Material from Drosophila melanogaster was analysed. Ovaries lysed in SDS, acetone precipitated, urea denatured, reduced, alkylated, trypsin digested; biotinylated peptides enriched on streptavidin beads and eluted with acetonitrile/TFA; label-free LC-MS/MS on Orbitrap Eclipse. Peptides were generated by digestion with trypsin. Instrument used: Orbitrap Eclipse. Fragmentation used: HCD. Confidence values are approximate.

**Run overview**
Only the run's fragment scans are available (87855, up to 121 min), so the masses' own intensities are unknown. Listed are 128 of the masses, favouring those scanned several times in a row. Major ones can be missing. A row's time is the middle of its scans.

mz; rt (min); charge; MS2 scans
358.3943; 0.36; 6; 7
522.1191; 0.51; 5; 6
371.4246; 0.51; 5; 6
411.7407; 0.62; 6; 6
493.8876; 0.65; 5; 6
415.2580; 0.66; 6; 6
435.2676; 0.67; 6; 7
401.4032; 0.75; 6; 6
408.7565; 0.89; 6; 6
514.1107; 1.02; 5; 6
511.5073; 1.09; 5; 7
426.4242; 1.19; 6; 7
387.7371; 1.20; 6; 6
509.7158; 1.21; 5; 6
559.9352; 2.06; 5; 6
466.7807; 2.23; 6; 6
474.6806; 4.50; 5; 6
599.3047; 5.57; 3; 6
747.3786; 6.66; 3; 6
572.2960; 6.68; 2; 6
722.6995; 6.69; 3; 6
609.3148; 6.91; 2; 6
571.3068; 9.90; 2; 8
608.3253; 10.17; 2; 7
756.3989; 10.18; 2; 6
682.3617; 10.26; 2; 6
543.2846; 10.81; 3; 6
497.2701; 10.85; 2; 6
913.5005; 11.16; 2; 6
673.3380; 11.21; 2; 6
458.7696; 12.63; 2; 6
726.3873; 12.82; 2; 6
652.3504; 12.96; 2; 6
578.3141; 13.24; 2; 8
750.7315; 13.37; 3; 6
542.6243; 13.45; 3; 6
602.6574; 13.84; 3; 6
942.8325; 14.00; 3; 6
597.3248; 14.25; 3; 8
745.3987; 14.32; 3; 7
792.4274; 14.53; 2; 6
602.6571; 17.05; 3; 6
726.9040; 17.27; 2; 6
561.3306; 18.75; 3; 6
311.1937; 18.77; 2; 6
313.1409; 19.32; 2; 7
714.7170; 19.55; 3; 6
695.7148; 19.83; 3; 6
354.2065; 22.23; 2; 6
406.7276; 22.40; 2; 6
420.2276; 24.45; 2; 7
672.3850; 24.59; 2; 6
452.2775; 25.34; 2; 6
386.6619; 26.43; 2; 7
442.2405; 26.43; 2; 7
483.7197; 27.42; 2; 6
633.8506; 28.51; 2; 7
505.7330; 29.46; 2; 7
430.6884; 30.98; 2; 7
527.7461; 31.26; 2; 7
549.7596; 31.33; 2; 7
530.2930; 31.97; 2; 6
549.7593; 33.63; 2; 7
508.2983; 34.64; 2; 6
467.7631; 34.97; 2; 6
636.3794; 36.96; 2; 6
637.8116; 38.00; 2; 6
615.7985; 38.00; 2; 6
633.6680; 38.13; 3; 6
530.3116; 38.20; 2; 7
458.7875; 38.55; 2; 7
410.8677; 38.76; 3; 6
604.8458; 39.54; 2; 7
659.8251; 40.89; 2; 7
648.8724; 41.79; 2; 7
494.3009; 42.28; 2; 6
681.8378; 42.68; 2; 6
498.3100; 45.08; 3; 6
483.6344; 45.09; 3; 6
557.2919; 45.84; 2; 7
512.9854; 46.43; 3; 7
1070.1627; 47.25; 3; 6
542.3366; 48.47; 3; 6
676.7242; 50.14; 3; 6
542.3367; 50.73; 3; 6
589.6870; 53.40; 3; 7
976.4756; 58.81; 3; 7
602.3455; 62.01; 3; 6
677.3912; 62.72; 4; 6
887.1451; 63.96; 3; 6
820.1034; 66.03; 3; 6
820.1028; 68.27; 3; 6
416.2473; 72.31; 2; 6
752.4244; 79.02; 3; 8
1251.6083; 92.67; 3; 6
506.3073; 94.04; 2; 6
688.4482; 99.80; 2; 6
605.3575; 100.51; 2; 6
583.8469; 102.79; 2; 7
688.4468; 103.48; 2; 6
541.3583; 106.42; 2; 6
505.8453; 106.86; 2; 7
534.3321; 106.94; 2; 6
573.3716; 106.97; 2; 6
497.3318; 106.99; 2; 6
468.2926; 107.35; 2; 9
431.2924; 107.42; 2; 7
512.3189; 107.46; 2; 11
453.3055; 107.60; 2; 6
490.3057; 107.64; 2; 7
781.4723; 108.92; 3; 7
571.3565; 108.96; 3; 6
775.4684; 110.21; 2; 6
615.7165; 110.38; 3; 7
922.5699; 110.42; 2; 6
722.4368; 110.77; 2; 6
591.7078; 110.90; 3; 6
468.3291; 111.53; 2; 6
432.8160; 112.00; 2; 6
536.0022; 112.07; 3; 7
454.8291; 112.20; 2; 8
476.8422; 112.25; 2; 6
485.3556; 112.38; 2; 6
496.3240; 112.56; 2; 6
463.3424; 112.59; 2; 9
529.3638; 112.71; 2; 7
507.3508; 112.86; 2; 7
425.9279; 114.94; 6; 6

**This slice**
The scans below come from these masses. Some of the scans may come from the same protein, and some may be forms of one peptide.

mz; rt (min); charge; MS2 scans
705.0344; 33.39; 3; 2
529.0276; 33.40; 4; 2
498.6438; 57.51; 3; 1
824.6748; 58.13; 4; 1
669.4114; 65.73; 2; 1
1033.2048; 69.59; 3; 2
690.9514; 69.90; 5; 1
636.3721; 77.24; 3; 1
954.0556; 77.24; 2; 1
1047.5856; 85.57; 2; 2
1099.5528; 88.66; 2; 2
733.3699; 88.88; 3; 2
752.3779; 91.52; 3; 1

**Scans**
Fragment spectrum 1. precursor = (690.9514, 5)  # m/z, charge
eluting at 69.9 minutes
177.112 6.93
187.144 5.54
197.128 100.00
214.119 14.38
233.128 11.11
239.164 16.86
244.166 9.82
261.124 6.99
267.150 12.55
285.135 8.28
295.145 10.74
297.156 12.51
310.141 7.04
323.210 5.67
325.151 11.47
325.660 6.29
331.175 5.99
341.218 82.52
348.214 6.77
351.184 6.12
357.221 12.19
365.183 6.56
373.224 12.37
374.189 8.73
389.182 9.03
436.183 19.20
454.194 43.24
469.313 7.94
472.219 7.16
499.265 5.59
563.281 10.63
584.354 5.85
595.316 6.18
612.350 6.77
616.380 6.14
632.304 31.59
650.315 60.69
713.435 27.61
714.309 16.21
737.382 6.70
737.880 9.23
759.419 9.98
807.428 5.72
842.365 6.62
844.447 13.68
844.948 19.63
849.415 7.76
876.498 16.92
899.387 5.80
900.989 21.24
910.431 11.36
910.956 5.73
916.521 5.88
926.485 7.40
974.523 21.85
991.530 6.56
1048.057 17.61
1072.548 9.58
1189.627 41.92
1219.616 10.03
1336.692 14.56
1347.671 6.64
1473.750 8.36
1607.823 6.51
Assigned peaks: nothing assigned
Peptide matches: not identified

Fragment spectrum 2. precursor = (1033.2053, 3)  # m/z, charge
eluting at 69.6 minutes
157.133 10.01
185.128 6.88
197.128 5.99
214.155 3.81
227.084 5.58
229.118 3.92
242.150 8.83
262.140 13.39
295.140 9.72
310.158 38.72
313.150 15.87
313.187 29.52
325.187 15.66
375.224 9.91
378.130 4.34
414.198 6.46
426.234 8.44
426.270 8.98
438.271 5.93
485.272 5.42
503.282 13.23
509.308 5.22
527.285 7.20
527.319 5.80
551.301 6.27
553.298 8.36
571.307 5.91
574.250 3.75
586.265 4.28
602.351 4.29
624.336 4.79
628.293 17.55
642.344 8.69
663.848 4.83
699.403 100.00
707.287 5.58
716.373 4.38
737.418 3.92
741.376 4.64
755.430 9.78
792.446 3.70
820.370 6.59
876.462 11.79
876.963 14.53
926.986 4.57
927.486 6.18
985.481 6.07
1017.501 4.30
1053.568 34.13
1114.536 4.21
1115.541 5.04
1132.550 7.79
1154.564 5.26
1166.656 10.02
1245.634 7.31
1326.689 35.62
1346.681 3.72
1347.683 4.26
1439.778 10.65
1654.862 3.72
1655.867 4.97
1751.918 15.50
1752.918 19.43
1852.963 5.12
Assigned peaks: y2 262.140, y3 375.224, y4 503.282, y5 602.351, y6 699.403, y7 1053.568, y8 1166.656, y9 1326.689, y9^2+ 663.848, y10 1439.778, y12 1654.862, y13 1751.918, y13^2+ 876.462, y14 1852.963, y14^2+ 926.986, b2 185.128, b3 313.187, b4 426.270, b5 527.319, b6 642.344, b7 755.430, b9 985.481, b10 1132.550, b11 1245.634, b12 1346.681, y4-H2O 485.272, b5-H2O 509.308, b6-H2O 624.336, b7-H2O 737.418, b10-H2O 1114.536, a2 157.133, internal-PV 197.128, internal-LQ-CO 214.155, internal-DI 229.118, internal-LQ 242.150, internal-PSQ-H2O 295.140, internal-PSQ 313.150, internal-PVQ 325.187, internal-DDF 378.130, internal-TPSQ 414.198, internal-PSQI 426.234, internal-PVQI 438.271, internal-K[+226.0776]PV 551.301, internal-PVQID 553.298, internal-PSQIC[+57.0215] 586.265, internal-C[+57.0215]IK[+226.0776] 628.293, internal-IC[+57.0215]IK[+226.0776] 741.376, y13^2+ isotope 876.963, y14^2+ isotope 927.486, b10-H2O isotope 1115.541, b12 isotope 1347.683, y12 isotope 1655.867, y13 isotope 1752.918
Peptide matches:
- ALQLTDIDDFITPSQIC[+57.0215]IK[+226.0776]PVQIDK	0.90
From: Probable cytosolic Fe-S cluster assembly factor CG17683 (CG17683, Q8SYS7)

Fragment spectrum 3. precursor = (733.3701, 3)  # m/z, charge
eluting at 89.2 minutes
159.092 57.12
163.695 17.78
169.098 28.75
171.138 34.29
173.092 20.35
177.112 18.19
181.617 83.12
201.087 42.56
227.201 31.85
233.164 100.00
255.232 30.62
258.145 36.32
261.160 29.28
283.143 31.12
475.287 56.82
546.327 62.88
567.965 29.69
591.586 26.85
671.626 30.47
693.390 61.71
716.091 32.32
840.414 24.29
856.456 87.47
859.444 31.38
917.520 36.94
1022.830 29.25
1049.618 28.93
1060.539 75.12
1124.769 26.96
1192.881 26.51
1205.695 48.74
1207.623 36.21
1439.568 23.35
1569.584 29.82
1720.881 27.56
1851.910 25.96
Assigned peaks: y4 475.287, y5 546.327, y6 693.390, y7 856.456, y9 1060.539, y10 1207.623, b2 261.160, y2-NH3 258.145, a2 233.164, internal-AT 173.092, immonium W 159.092
Peptide matches:
- FIATDVWGTFGFYFASLQK	0.90
From: SUMO-activating enzyme subunit 1 (CG12276, A0ANV7)

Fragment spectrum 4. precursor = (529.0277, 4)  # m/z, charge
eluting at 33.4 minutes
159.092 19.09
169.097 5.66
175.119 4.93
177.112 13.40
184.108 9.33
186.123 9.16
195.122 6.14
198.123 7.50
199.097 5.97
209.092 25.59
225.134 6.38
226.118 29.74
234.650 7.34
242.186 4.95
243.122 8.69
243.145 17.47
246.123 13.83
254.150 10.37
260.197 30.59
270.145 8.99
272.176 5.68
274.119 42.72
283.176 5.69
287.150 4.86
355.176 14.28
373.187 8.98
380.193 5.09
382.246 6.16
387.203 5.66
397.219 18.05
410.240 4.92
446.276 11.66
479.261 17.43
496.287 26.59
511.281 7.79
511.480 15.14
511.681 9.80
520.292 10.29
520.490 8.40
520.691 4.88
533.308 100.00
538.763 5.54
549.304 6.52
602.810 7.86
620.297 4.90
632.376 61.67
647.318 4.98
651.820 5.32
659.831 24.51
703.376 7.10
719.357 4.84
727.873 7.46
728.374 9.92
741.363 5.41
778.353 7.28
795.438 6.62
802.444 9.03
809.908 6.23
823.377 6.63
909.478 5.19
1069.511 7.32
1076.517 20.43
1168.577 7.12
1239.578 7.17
Assigned peaks: y2 260.197, y3 446.276, y4 533.308, y5 632.376, y6 795.438, y7 909.478, y8 1069.511, y9 1168.577, y11^2+ 727.873, b2 243.145, b4 397.219, b5 496.287, b10^2+ 602.810, b11^2+ 659.831, b12^2+ 741.363, y2-H2O 242.186, y11-NH3^2+ 719.357, b2-H2O 225.134, b2-NH3 226.118, b4-NH3 380.193, b5-NH3 479.261, internal-SW-CO 246.123, internal-PGV 254.150, internal-SW 274.119, internal-KPG 283.176, internal-VSW-H2O 355.176, internal-VSW 373.187, internal-KPGV 382.246, internal-SWI 387.203, internal-VYTK[+57.0215] 549.304, internal-PGVYTK[+57.0215] 703.376, immonium W 159.092, y11^2+ isotope 728.374
Peptide matches:
- NKPGVYTK[+57.0215]VC[+57.0215]NYVSWIK	0.75
From: Serine protease 1 (PRSS1, P00760, Bos taurus), a common contaminant, if the peptide is right

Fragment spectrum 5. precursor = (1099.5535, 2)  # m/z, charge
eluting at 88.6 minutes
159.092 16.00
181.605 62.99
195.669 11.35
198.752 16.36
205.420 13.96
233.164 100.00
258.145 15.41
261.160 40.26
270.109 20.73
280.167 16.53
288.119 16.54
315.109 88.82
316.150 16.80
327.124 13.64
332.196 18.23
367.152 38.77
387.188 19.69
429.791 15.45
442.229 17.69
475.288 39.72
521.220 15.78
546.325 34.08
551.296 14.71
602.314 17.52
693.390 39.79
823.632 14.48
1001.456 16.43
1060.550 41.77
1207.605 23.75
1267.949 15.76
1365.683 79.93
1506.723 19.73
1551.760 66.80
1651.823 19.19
The same neutral mass as scan 3, at another charge. The peaks in common include that scan's b2, y4, y5, y6, y9 and y10.
Assigned peaks: y4 475.288, y5 546.325, y6 693.390, y9 1060.550, y10 1207.605, y12 1365.683, y13 1551.760, b2 261.160, b3 332.196, y2-NH3 258.145, a2 233.164, internal-ATD-H2O 270.109, internal-ATD 288.119, internal-TDV 316.150, internal-ATDV 387.188, immonium W 159.092
Peptide matches:
- FIATDVWGTFGFYFASLQK	0.99
From: SUMO-activating enzyme subunit 1 (CG12276, A0ANV7)

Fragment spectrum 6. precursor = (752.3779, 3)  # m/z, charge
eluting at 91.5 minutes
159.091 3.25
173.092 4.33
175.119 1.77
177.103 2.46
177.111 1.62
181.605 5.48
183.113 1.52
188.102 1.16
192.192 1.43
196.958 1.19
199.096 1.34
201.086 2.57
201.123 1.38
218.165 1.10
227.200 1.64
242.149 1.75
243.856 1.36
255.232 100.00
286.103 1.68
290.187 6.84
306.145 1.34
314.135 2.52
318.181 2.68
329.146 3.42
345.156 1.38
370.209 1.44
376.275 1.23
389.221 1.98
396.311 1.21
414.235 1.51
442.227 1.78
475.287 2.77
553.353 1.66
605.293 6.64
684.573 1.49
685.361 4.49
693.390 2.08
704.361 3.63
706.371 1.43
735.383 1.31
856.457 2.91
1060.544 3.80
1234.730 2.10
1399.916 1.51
Assigned peaks: y4 475.287, y6 693.390, y7 856.457, y9 1060.544, b2 318.181, b3 389.221, b5 605.293, b6 704.361, a1 177.103, a2 290.187, immonium W 159.091
Peptide matches:
- [+57.0215]-FIATDVWGTFGFYFASLQK	0.40
From: SUMO-activating enzyme subunit 1 (CG12276, A0ANV7), if the peptide is right

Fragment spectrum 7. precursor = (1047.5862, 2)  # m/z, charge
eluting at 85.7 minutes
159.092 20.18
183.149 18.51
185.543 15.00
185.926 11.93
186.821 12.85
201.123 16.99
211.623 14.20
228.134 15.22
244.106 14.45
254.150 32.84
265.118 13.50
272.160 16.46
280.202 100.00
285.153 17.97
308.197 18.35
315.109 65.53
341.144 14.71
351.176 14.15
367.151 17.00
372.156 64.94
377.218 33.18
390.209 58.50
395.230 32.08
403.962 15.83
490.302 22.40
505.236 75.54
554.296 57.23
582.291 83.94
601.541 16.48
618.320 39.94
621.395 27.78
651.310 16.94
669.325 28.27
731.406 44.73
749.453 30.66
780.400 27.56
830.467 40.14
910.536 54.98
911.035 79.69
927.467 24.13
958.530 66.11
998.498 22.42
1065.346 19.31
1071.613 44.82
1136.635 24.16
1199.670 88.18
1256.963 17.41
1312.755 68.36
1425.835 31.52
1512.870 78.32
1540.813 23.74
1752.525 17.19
Assigned peaks: y3 390.209, y4 505.236, y5 618.320, y6 731.406, y7 830.467, y8 958.530, y9 1071.613, y10 1199.670, y11 1312.755, y12 1425.835, y13 1512.870, y16^2+ 910.536, b3 372.156, b5 582.291, b6 669.325, b10 1136.635, b6-H2O 651.310, a5 554.296, internal-IS 201.123, internal-QV 228.134, internal-PPI 308.197, internal-PPIS 395.230, internal-PPISLL 621.395, y16^2+ isotope 911.035
Peptide matches:
- [-17.0265]-QYPPISLLQLQVLIDTNR	0.99
From: Large ribosomal subunit protein uL15m (mRpL15, Q8T9L3)
Further peaks fit a co-eluting peptide: ASLYNAVTLAETQQLANLMLAFYKNNKN (3+), giving b3 272.160, y6 780.400, y7 927.467, y8 998.498

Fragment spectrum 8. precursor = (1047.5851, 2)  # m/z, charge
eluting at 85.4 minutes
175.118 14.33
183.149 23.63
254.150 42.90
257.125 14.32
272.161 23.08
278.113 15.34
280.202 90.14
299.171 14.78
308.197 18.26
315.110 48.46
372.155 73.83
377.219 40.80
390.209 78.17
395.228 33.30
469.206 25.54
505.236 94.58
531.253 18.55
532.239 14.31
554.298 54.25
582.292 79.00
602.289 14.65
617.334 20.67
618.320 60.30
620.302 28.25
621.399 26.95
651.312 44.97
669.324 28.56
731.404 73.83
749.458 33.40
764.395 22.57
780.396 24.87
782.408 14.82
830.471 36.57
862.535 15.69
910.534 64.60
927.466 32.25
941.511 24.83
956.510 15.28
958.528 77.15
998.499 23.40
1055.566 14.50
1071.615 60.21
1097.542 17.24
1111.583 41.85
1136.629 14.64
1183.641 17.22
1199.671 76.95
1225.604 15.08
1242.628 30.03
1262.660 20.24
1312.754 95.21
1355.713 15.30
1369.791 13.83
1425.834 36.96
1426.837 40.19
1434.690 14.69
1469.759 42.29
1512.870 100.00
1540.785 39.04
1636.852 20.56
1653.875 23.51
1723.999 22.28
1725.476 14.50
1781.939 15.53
Same precursor as scan 7 and at about the same time. Recurring here: scan 7's y7, y8, y9, y10, y11, y12, y13 and y16^2+.
Assigned peaks: y1 175.118, y3 390.209, y4 505.236, y5 618.320, y6 731.404, y7 830.471, y8 958.528, y9 1071.615, y10 1199.671, y11 1312.754, y12 1425.834, y13 1512.870, y16^2+ 910.534, b3 372.155, b4 469.206, b5 582.292, b6 669.324, b7 782.408, b10 1136.629, y8-NH3 941.511, b6-H2O 651.312, b7-H2O 764.395, a5 554.298, internal-PPI 308.197, internal-PPIS 395.228, internal-PPISLL 621.399, y12 isotope 1426.837
Peptide matches:
- [-17.0265]-QYPPISLLQLQVLIDTNR	0.99
From: Large ribosomal subunit protein uL15m (mRpL15, Q8T9L3)
Further peaks fit a co-eluting peptide: ASLYNAVTLAETQQLANLMLAFYKNNKN (3+), giving b3 272.161, y5 617.334, b6 620.302, y6 780.396, y7 927.466, y8 998.499, y9 1111.583, y10 1242.628, y11 1355.713, y12 1469.759, y13 1540.785, y14 1653.875, y15 1781.939

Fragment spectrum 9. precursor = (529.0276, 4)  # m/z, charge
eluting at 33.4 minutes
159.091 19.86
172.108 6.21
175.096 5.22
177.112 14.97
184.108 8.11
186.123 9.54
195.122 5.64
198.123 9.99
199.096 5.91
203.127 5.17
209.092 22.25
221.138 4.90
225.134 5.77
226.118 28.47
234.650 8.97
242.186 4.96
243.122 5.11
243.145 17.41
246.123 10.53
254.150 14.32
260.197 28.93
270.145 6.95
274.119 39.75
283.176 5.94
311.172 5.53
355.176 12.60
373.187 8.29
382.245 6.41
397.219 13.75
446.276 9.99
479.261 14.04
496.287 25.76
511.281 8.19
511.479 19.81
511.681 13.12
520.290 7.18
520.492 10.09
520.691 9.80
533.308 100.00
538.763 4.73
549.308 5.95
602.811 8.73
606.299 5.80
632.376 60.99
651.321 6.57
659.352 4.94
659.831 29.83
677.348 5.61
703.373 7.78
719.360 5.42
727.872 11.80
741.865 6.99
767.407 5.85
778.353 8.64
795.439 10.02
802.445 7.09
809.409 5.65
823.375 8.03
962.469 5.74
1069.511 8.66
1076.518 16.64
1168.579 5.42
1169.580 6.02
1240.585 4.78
Assigned peaks: y2 260.197, y3 446.276, y4 533.308, y5 632.376, y6 795.439, y8 1069.511, y9 1168.579, y10^2+ 677.348, y11^2+ 727.872, y12^2+ 809.409, b2 243.145, b4 397.219, b5 496.287, b6 659.352, b10^2+ 602.811, b11^2+ 659.831, y2-H2O 242.186, y11-NH3^2+ 719.360, b2-H2O 225.134, b2-NH3 226.118, b5-NH3 479.261, b11-NH3^2+ 651.321, internal-SW-CO 246.123, internal-PGV 254.150, internal-SW 274.119, internal-KPG 283.176, internal-VSW-H2O 355.176, internal-VSW 373.187, internal-KPGV 382.245, internal-PGVYTK[+57.0215] 703.373, immonium W 159.091, y9 isotope 1169.580
Peptide matches:
- NKPGVYTK[+57.0215]VC[+57.0215]NYVSWIK	0.90
From: Serine protease 1 (PRSS1, P00760, Bos taurus), a common contaminant

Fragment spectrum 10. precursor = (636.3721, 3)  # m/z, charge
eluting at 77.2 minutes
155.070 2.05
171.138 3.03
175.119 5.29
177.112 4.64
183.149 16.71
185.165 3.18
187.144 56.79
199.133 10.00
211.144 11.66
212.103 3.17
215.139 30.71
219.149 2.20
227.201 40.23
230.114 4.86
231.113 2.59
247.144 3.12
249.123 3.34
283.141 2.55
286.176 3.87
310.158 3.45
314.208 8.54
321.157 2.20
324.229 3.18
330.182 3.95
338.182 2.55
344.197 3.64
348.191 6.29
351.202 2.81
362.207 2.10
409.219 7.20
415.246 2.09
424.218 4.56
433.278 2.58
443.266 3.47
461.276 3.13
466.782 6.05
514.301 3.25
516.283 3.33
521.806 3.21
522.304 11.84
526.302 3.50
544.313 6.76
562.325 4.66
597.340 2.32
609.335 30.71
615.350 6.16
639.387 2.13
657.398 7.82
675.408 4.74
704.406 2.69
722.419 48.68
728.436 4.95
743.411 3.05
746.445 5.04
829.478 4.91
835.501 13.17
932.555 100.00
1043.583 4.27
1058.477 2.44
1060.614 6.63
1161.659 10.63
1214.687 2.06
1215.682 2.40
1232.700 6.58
Assigned peaks: y1 175.119, y2 338.182, y3 409.219, y4 522.304, y5 609.335, y6 722.419, y7 835.501, y8 932.555, y8^2+ 466.782, y9 1060.614, y10 1161.659, y11 1232.700, b2 215.139, b3 314.208, b4 461.276, b5 562.325, b6 675.408, b7 746.445, y2-NH3 321.157, y6-H2O 704.406, y9-NH3 1043.583, y9-H2O^2+ 521.806, y11-H2O 1214.687, y11-NH3 1215.682, b4-H2O 443.266, b5-H2O 544.313, b6-H2O 657.398, b7-H2O 728.436, b8-H2O 829.478, a2 187.144, a4 433.278, internal-PI-CO 183.149, internal-PI 211.144, internal-TQ-H2O 212.103, internal-VF-CO 219.149, internal-TQ 230.114, internal-FT-H2O 231.113, internal-VF 247.144, internal-FT 249.123, internal-TLA 286.176, internal-PIL 324.229, internal-VFT-H2O 330.182, internal-FTL-H2O 344.197, internal-VFT 348.191, internal-FTL 362.207
Peptide matches:
- TIVFTLATQPILSLAYR	0.99
From: Probable cytosolic Fe-S cluster assembly factor CG17683 (CG17683, Q8SYS7)

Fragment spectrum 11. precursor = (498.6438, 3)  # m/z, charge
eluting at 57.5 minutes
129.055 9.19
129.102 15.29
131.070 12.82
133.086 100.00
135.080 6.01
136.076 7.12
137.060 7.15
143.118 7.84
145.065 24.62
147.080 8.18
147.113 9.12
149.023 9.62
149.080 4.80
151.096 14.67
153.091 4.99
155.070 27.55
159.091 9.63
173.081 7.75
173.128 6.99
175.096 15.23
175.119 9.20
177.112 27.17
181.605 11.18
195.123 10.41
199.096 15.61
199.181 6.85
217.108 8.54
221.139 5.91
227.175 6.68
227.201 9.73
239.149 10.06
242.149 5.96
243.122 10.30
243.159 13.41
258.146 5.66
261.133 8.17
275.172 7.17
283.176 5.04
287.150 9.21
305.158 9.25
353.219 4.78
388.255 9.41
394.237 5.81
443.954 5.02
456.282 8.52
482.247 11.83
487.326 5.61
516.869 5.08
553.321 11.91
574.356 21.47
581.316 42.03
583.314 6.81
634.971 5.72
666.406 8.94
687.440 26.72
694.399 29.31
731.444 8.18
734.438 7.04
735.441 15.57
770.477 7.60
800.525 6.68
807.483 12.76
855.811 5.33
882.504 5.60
Assigned peaks: y1 147.113, y2 275.172, y3 388.255, y4 487.326, y5 574.356, y6 687.440, y7 800.525, b5 482.247, b6 581.316, b7 694.399, b8 807.483, y1-H2O 129.102, y2-NH3 258.146, a2 243.159, a6 553.321, a7 666.406
Peptide matches:
- RNGPGVLLLSVLQK	0.99
From: SUMO-activating enzyme subunit 1 (CG12276, A0ANV7)

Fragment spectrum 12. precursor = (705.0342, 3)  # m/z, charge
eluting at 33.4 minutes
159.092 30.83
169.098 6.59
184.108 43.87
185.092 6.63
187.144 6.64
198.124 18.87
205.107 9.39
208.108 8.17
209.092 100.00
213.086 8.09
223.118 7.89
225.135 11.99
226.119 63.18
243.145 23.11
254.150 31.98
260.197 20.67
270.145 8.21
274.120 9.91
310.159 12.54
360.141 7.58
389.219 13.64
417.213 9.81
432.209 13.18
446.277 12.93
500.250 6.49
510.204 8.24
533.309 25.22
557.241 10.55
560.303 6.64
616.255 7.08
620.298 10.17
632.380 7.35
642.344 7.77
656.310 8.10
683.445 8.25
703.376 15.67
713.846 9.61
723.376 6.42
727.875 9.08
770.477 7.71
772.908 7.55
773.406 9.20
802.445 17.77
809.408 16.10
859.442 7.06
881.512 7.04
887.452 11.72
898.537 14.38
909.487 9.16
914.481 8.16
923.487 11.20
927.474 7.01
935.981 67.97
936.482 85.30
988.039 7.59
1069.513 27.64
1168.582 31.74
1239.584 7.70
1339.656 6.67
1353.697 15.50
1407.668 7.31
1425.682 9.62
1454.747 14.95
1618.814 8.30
Same neutral mass as scan 9, at another charge and at about the same time. The peaks in common include scan 9's y2, y3, y4, y5, y8, y9, y11^2+ and y12^2+.
Assigned peaks: y2 260.197, y3 446.277, y4 533.309, y5 632.380, y7 909.487, y8 1069.513, y9 1168.582, y10 1353.697, y11 1454.747, y11^2+ 727.875, y12^2+ 809.408, y14^2+ 887.452, y15^2+ 935.981, b2 243.145, y6-H2O^2+ 389.219, y15-NH3^2+ 927.474, b2-H2O 225.135, b2-NH3 226.119, internal-PGV 254.150, internal-PGVY 417.213, internal-PGVYTK[+57.0215] 703.376, immonium W 159.092, y15^2+ isotope 936.482
Peptide matches:
- NKPGVYTK[+57.0215]VC[+57.0215]NYVSWIK	0.90
From: Serine protease 1 (PRSS1, P00760, Bos taurus), a common contaminant

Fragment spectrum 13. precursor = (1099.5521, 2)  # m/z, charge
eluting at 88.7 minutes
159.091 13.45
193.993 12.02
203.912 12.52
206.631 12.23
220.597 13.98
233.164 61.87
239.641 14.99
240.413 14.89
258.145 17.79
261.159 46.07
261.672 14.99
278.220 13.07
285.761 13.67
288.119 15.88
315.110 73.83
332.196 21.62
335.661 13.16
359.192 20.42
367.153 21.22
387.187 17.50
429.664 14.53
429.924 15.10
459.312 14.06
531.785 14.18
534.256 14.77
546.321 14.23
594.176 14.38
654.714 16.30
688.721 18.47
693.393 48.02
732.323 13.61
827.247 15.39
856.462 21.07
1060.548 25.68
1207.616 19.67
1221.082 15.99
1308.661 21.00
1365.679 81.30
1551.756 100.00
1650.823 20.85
Same neutral mass as scan 3, at another charge. Shared peaks include that scan's b2, y5, y6, y7, y9 and y10.
Assigned peaks: y5 546.321, y6 693.393, y7 856.462, y9 1060.548, y10 1207.616, y11 1308.661, y12 1365.679, y13 1551.756, y14 1650.823, b2 261.159, b3 332.196, y2-NH3 258.145, a2 233.164, internal-ATD 288.119, internal-ATDV 387.187, immonium W 159.091
Peptide matches:
- FIATDVWGTFGFYFASLQK	0.99
From: SUMO-activating enzyme subunit 1 (CG12276, A0ANV7)

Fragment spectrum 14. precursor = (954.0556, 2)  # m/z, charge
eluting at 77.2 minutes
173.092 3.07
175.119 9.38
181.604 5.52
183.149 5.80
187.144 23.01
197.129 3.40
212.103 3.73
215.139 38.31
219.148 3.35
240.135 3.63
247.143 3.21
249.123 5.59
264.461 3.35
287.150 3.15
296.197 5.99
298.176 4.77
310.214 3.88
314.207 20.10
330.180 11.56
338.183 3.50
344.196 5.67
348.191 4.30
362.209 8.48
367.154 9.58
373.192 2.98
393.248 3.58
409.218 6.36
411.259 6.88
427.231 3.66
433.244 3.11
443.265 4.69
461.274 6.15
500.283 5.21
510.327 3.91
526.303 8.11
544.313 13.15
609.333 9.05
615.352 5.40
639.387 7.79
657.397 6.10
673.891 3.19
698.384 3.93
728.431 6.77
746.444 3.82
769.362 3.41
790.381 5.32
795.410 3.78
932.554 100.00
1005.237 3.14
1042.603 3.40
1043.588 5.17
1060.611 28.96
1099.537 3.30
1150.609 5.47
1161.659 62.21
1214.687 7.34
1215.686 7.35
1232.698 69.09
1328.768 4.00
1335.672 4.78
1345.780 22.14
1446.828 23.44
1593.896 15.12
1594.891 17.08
The same neutral mass as scan 10, at another charge and at about the same time. The peaks in common include scan 10's y1, y2, y3, y5, y8, y9, y10 and y11.
Assigned peaks: y1 175.119, y2 338.183, y3 409.218, y5 609.333, y8 932.554, y9 1060.611, y10 1161.659, y11 1232.698, y12 1345.780, y13 1446.828, y14 1593.896, b2 215.139, b3 314.207, b4 461.274, b7 746.444, y9-H2O 1042.603, y9-NH3 1043.588, y11-H2O 1214.687, b2-H2O 197.129, b3-H2O 296.197, b4-H2O 443.265, b5-H2O 544.313, b6-H2O 657.397, b7-H2O 728.431, a2 187.144, internal-AT 173.092, internal-VF-CO 219.148, internal-VF 247.143, internal-FT 249.123, internal-VFT-H2O 330.180, internal-FTL-H2O 344.196, internal-VFT 348.191, internal-FTL 362.209, internal-PILS 411.259, internal-FTLA 433.244, y11-H2O isotope 1215.686, y14 isotope 1594.891
Peptide matches:
- TIVFTLATQPILSLAYR	0.99
From: Probable cytosolic Fe-S cluster assembly factor CG17683 (CG17683, Q8SYS7)

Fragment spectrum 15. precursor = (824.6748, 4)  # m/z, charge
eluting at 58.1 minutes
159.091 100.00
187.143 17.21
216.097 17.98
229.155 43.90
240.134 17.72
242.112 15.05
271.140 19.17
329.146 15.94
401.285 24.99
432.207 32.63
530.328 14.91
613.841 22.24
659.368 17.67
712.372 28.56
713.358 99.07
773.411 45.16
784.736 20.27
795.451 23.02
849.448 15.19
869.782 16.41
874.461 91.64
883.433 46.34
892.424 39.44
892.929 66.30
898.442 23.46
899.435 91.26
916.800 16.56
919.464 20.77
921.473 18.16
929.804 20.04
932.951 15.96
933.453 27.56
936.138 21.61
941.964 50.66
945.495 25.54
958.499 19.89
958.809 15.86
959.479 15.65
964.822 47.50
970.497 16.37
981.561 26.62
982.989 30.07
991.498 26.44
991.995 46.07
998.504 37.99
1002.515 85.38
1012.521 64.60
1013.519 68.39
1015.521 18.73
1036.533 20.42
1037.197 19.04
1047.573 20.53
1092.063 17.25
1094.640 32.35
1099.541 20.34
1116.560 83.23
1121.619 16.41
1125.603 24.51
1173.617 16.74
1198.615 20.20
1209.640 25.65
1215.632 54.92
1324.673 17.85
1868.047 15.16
Assigned peaks: y3 401.285, y4 530.328, y5 659.368, y6 773.411, y7 874.461, y8 945.495, y9 1002.515, y10 1116.560, y11 1215.632, b15^2+ 892.424, b16^2+ 941.964, b17^2+ 991.498, y10-NH3 1099.541, y11-NH3 1198.615, b16-H2O^2+ 932.951, b16-NH3^2+ 933.453, b17-NH3^2+ 982.989, internal-VNG 271.140, b15^2+ isotope 892.929, b17^2+ isotope 991.995
Peptide matches:
- EPLKEKTSEFFGQFDVVVVNGATNEELLR	0.90
From: SUMO-activating enzyme subunit 1 (CG12276, A0ANV7)

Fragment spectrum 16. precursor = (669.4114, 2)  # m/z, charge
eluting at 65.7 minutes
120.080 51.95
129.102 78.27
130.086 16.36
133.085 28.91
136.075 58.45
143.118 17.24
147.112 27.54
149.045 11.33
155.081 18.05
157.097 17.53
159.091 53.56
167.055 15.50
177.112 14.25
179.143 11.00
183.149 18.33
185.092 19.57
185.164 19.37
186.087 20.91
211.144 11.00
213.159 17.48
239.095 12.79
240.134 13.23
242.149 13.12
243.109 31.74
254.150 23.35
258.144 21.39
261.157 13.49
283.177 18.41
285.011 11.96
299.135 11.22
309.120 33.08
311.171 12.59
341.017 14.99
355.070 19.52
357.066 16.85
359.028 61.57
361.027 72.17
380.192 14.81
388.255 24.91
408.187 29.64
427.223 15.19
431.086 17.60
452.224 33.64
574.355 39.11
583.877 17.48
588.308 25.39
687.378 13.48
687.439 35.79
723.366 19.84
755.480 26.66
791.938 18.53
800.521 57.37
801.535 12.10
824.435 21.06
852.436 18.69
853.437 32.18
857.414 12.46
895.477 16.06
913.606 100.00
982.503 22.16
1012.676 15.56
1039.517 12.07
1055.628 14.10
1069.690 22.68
Against scan 11, the neutral mass is about 156.10 Da lighter. Recurring here: that scan's y1, y3, y5, y6 and y7.
Assigned peaks: y1 147.112, y3 388.255, y5 574.355, y6 687.439, y7 800.521, y8 913.606, y9 1012.676, y10 1069.690, y11^2+ 583.877, y1-H2O 129.102, y1-NH3 130.086, y2-NH3 258.144, b4-NH3 309.120, b5-NH3 408.187, internal-PGV 254.150, internal-GPGV 311.171
Peptide matches:
- NGPGVLLLSVLQK	0.99
From: SUMO-activating enzyme subunit 1 (CG12276, A0ANV7)

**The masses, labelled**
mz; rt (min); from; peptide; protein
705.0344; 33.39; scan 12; NKPGVYTK[+57.0215]VC[+57.0215]NYVSWIK; PRSS1 of Bos taurus, a contaminant
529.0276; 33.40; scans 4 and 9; NKPGVYTK[+57.0215]VC[+57.0215]NYVSWIK; PRSS1 of Bos taurus, a contaminant
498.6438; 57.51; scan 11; RNGPGVLLLSVLQK; SUMO-activating enzyme subunit 1 (A0ANV7)
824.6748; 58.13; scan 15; EPLKEKTSEFFGQFDVVVVNGATNEELLR; SUMO-activating enzyme subunit 1 (A0ANV7)
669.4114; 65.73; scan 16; NGPGVLLLSVLQK; SUMO-activating enzyme subunit 1 (A0ANV7)
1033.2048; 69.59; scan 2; ALQLTDIDDFITPSQIC[+57.0215]IK[+226.0776]PVQIDK; CG17683
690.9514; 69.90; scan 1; no label; -
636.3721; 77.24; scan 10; TIVFTLATQPILSLAYR; CG17683
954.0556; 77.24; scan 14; TIVFTLATQPILSLAYR; CG17683
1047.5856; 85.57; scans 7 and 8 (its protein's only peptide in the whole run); [-17.0265]-QYPPISLLQLQVLIDTNR; mRpL15 (rests on one peptide)
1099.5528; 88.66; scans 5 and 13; FIATDVWGTFGFYFASLQK; SUMO-activating enzyme subunit 1 (A0ANV7)
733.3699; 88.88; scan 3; FIATDVWGTFGFYFASLQK; SUMO-activating enzyme subunit 1 (A0ANV7)
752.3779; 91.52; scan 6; [+57.0215]-FIATDVWGTFGFYFASLQK (only a guess); SUMO-activating enzyme subunit 1 (A0ANV7), if the peptide is right

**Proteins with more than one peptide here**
- Scans 2, 10 and 14: 2 peptides of Probable cytosolic Fe-S cluster assembly factor CG17683 (CG17683, Q8SYS7). These scans cover residues 7-31 and 112-128 of its 477 residues.
- Scans 3, 5, 11, 13, 15 and 16: 4 peptides of SUMO-activating enzyme subunit 1 (CG12276, A0ANV7). These scans cover residues 116-144, 156-174 and 231-244 of its 337 residues. Scan 6 may belong here too.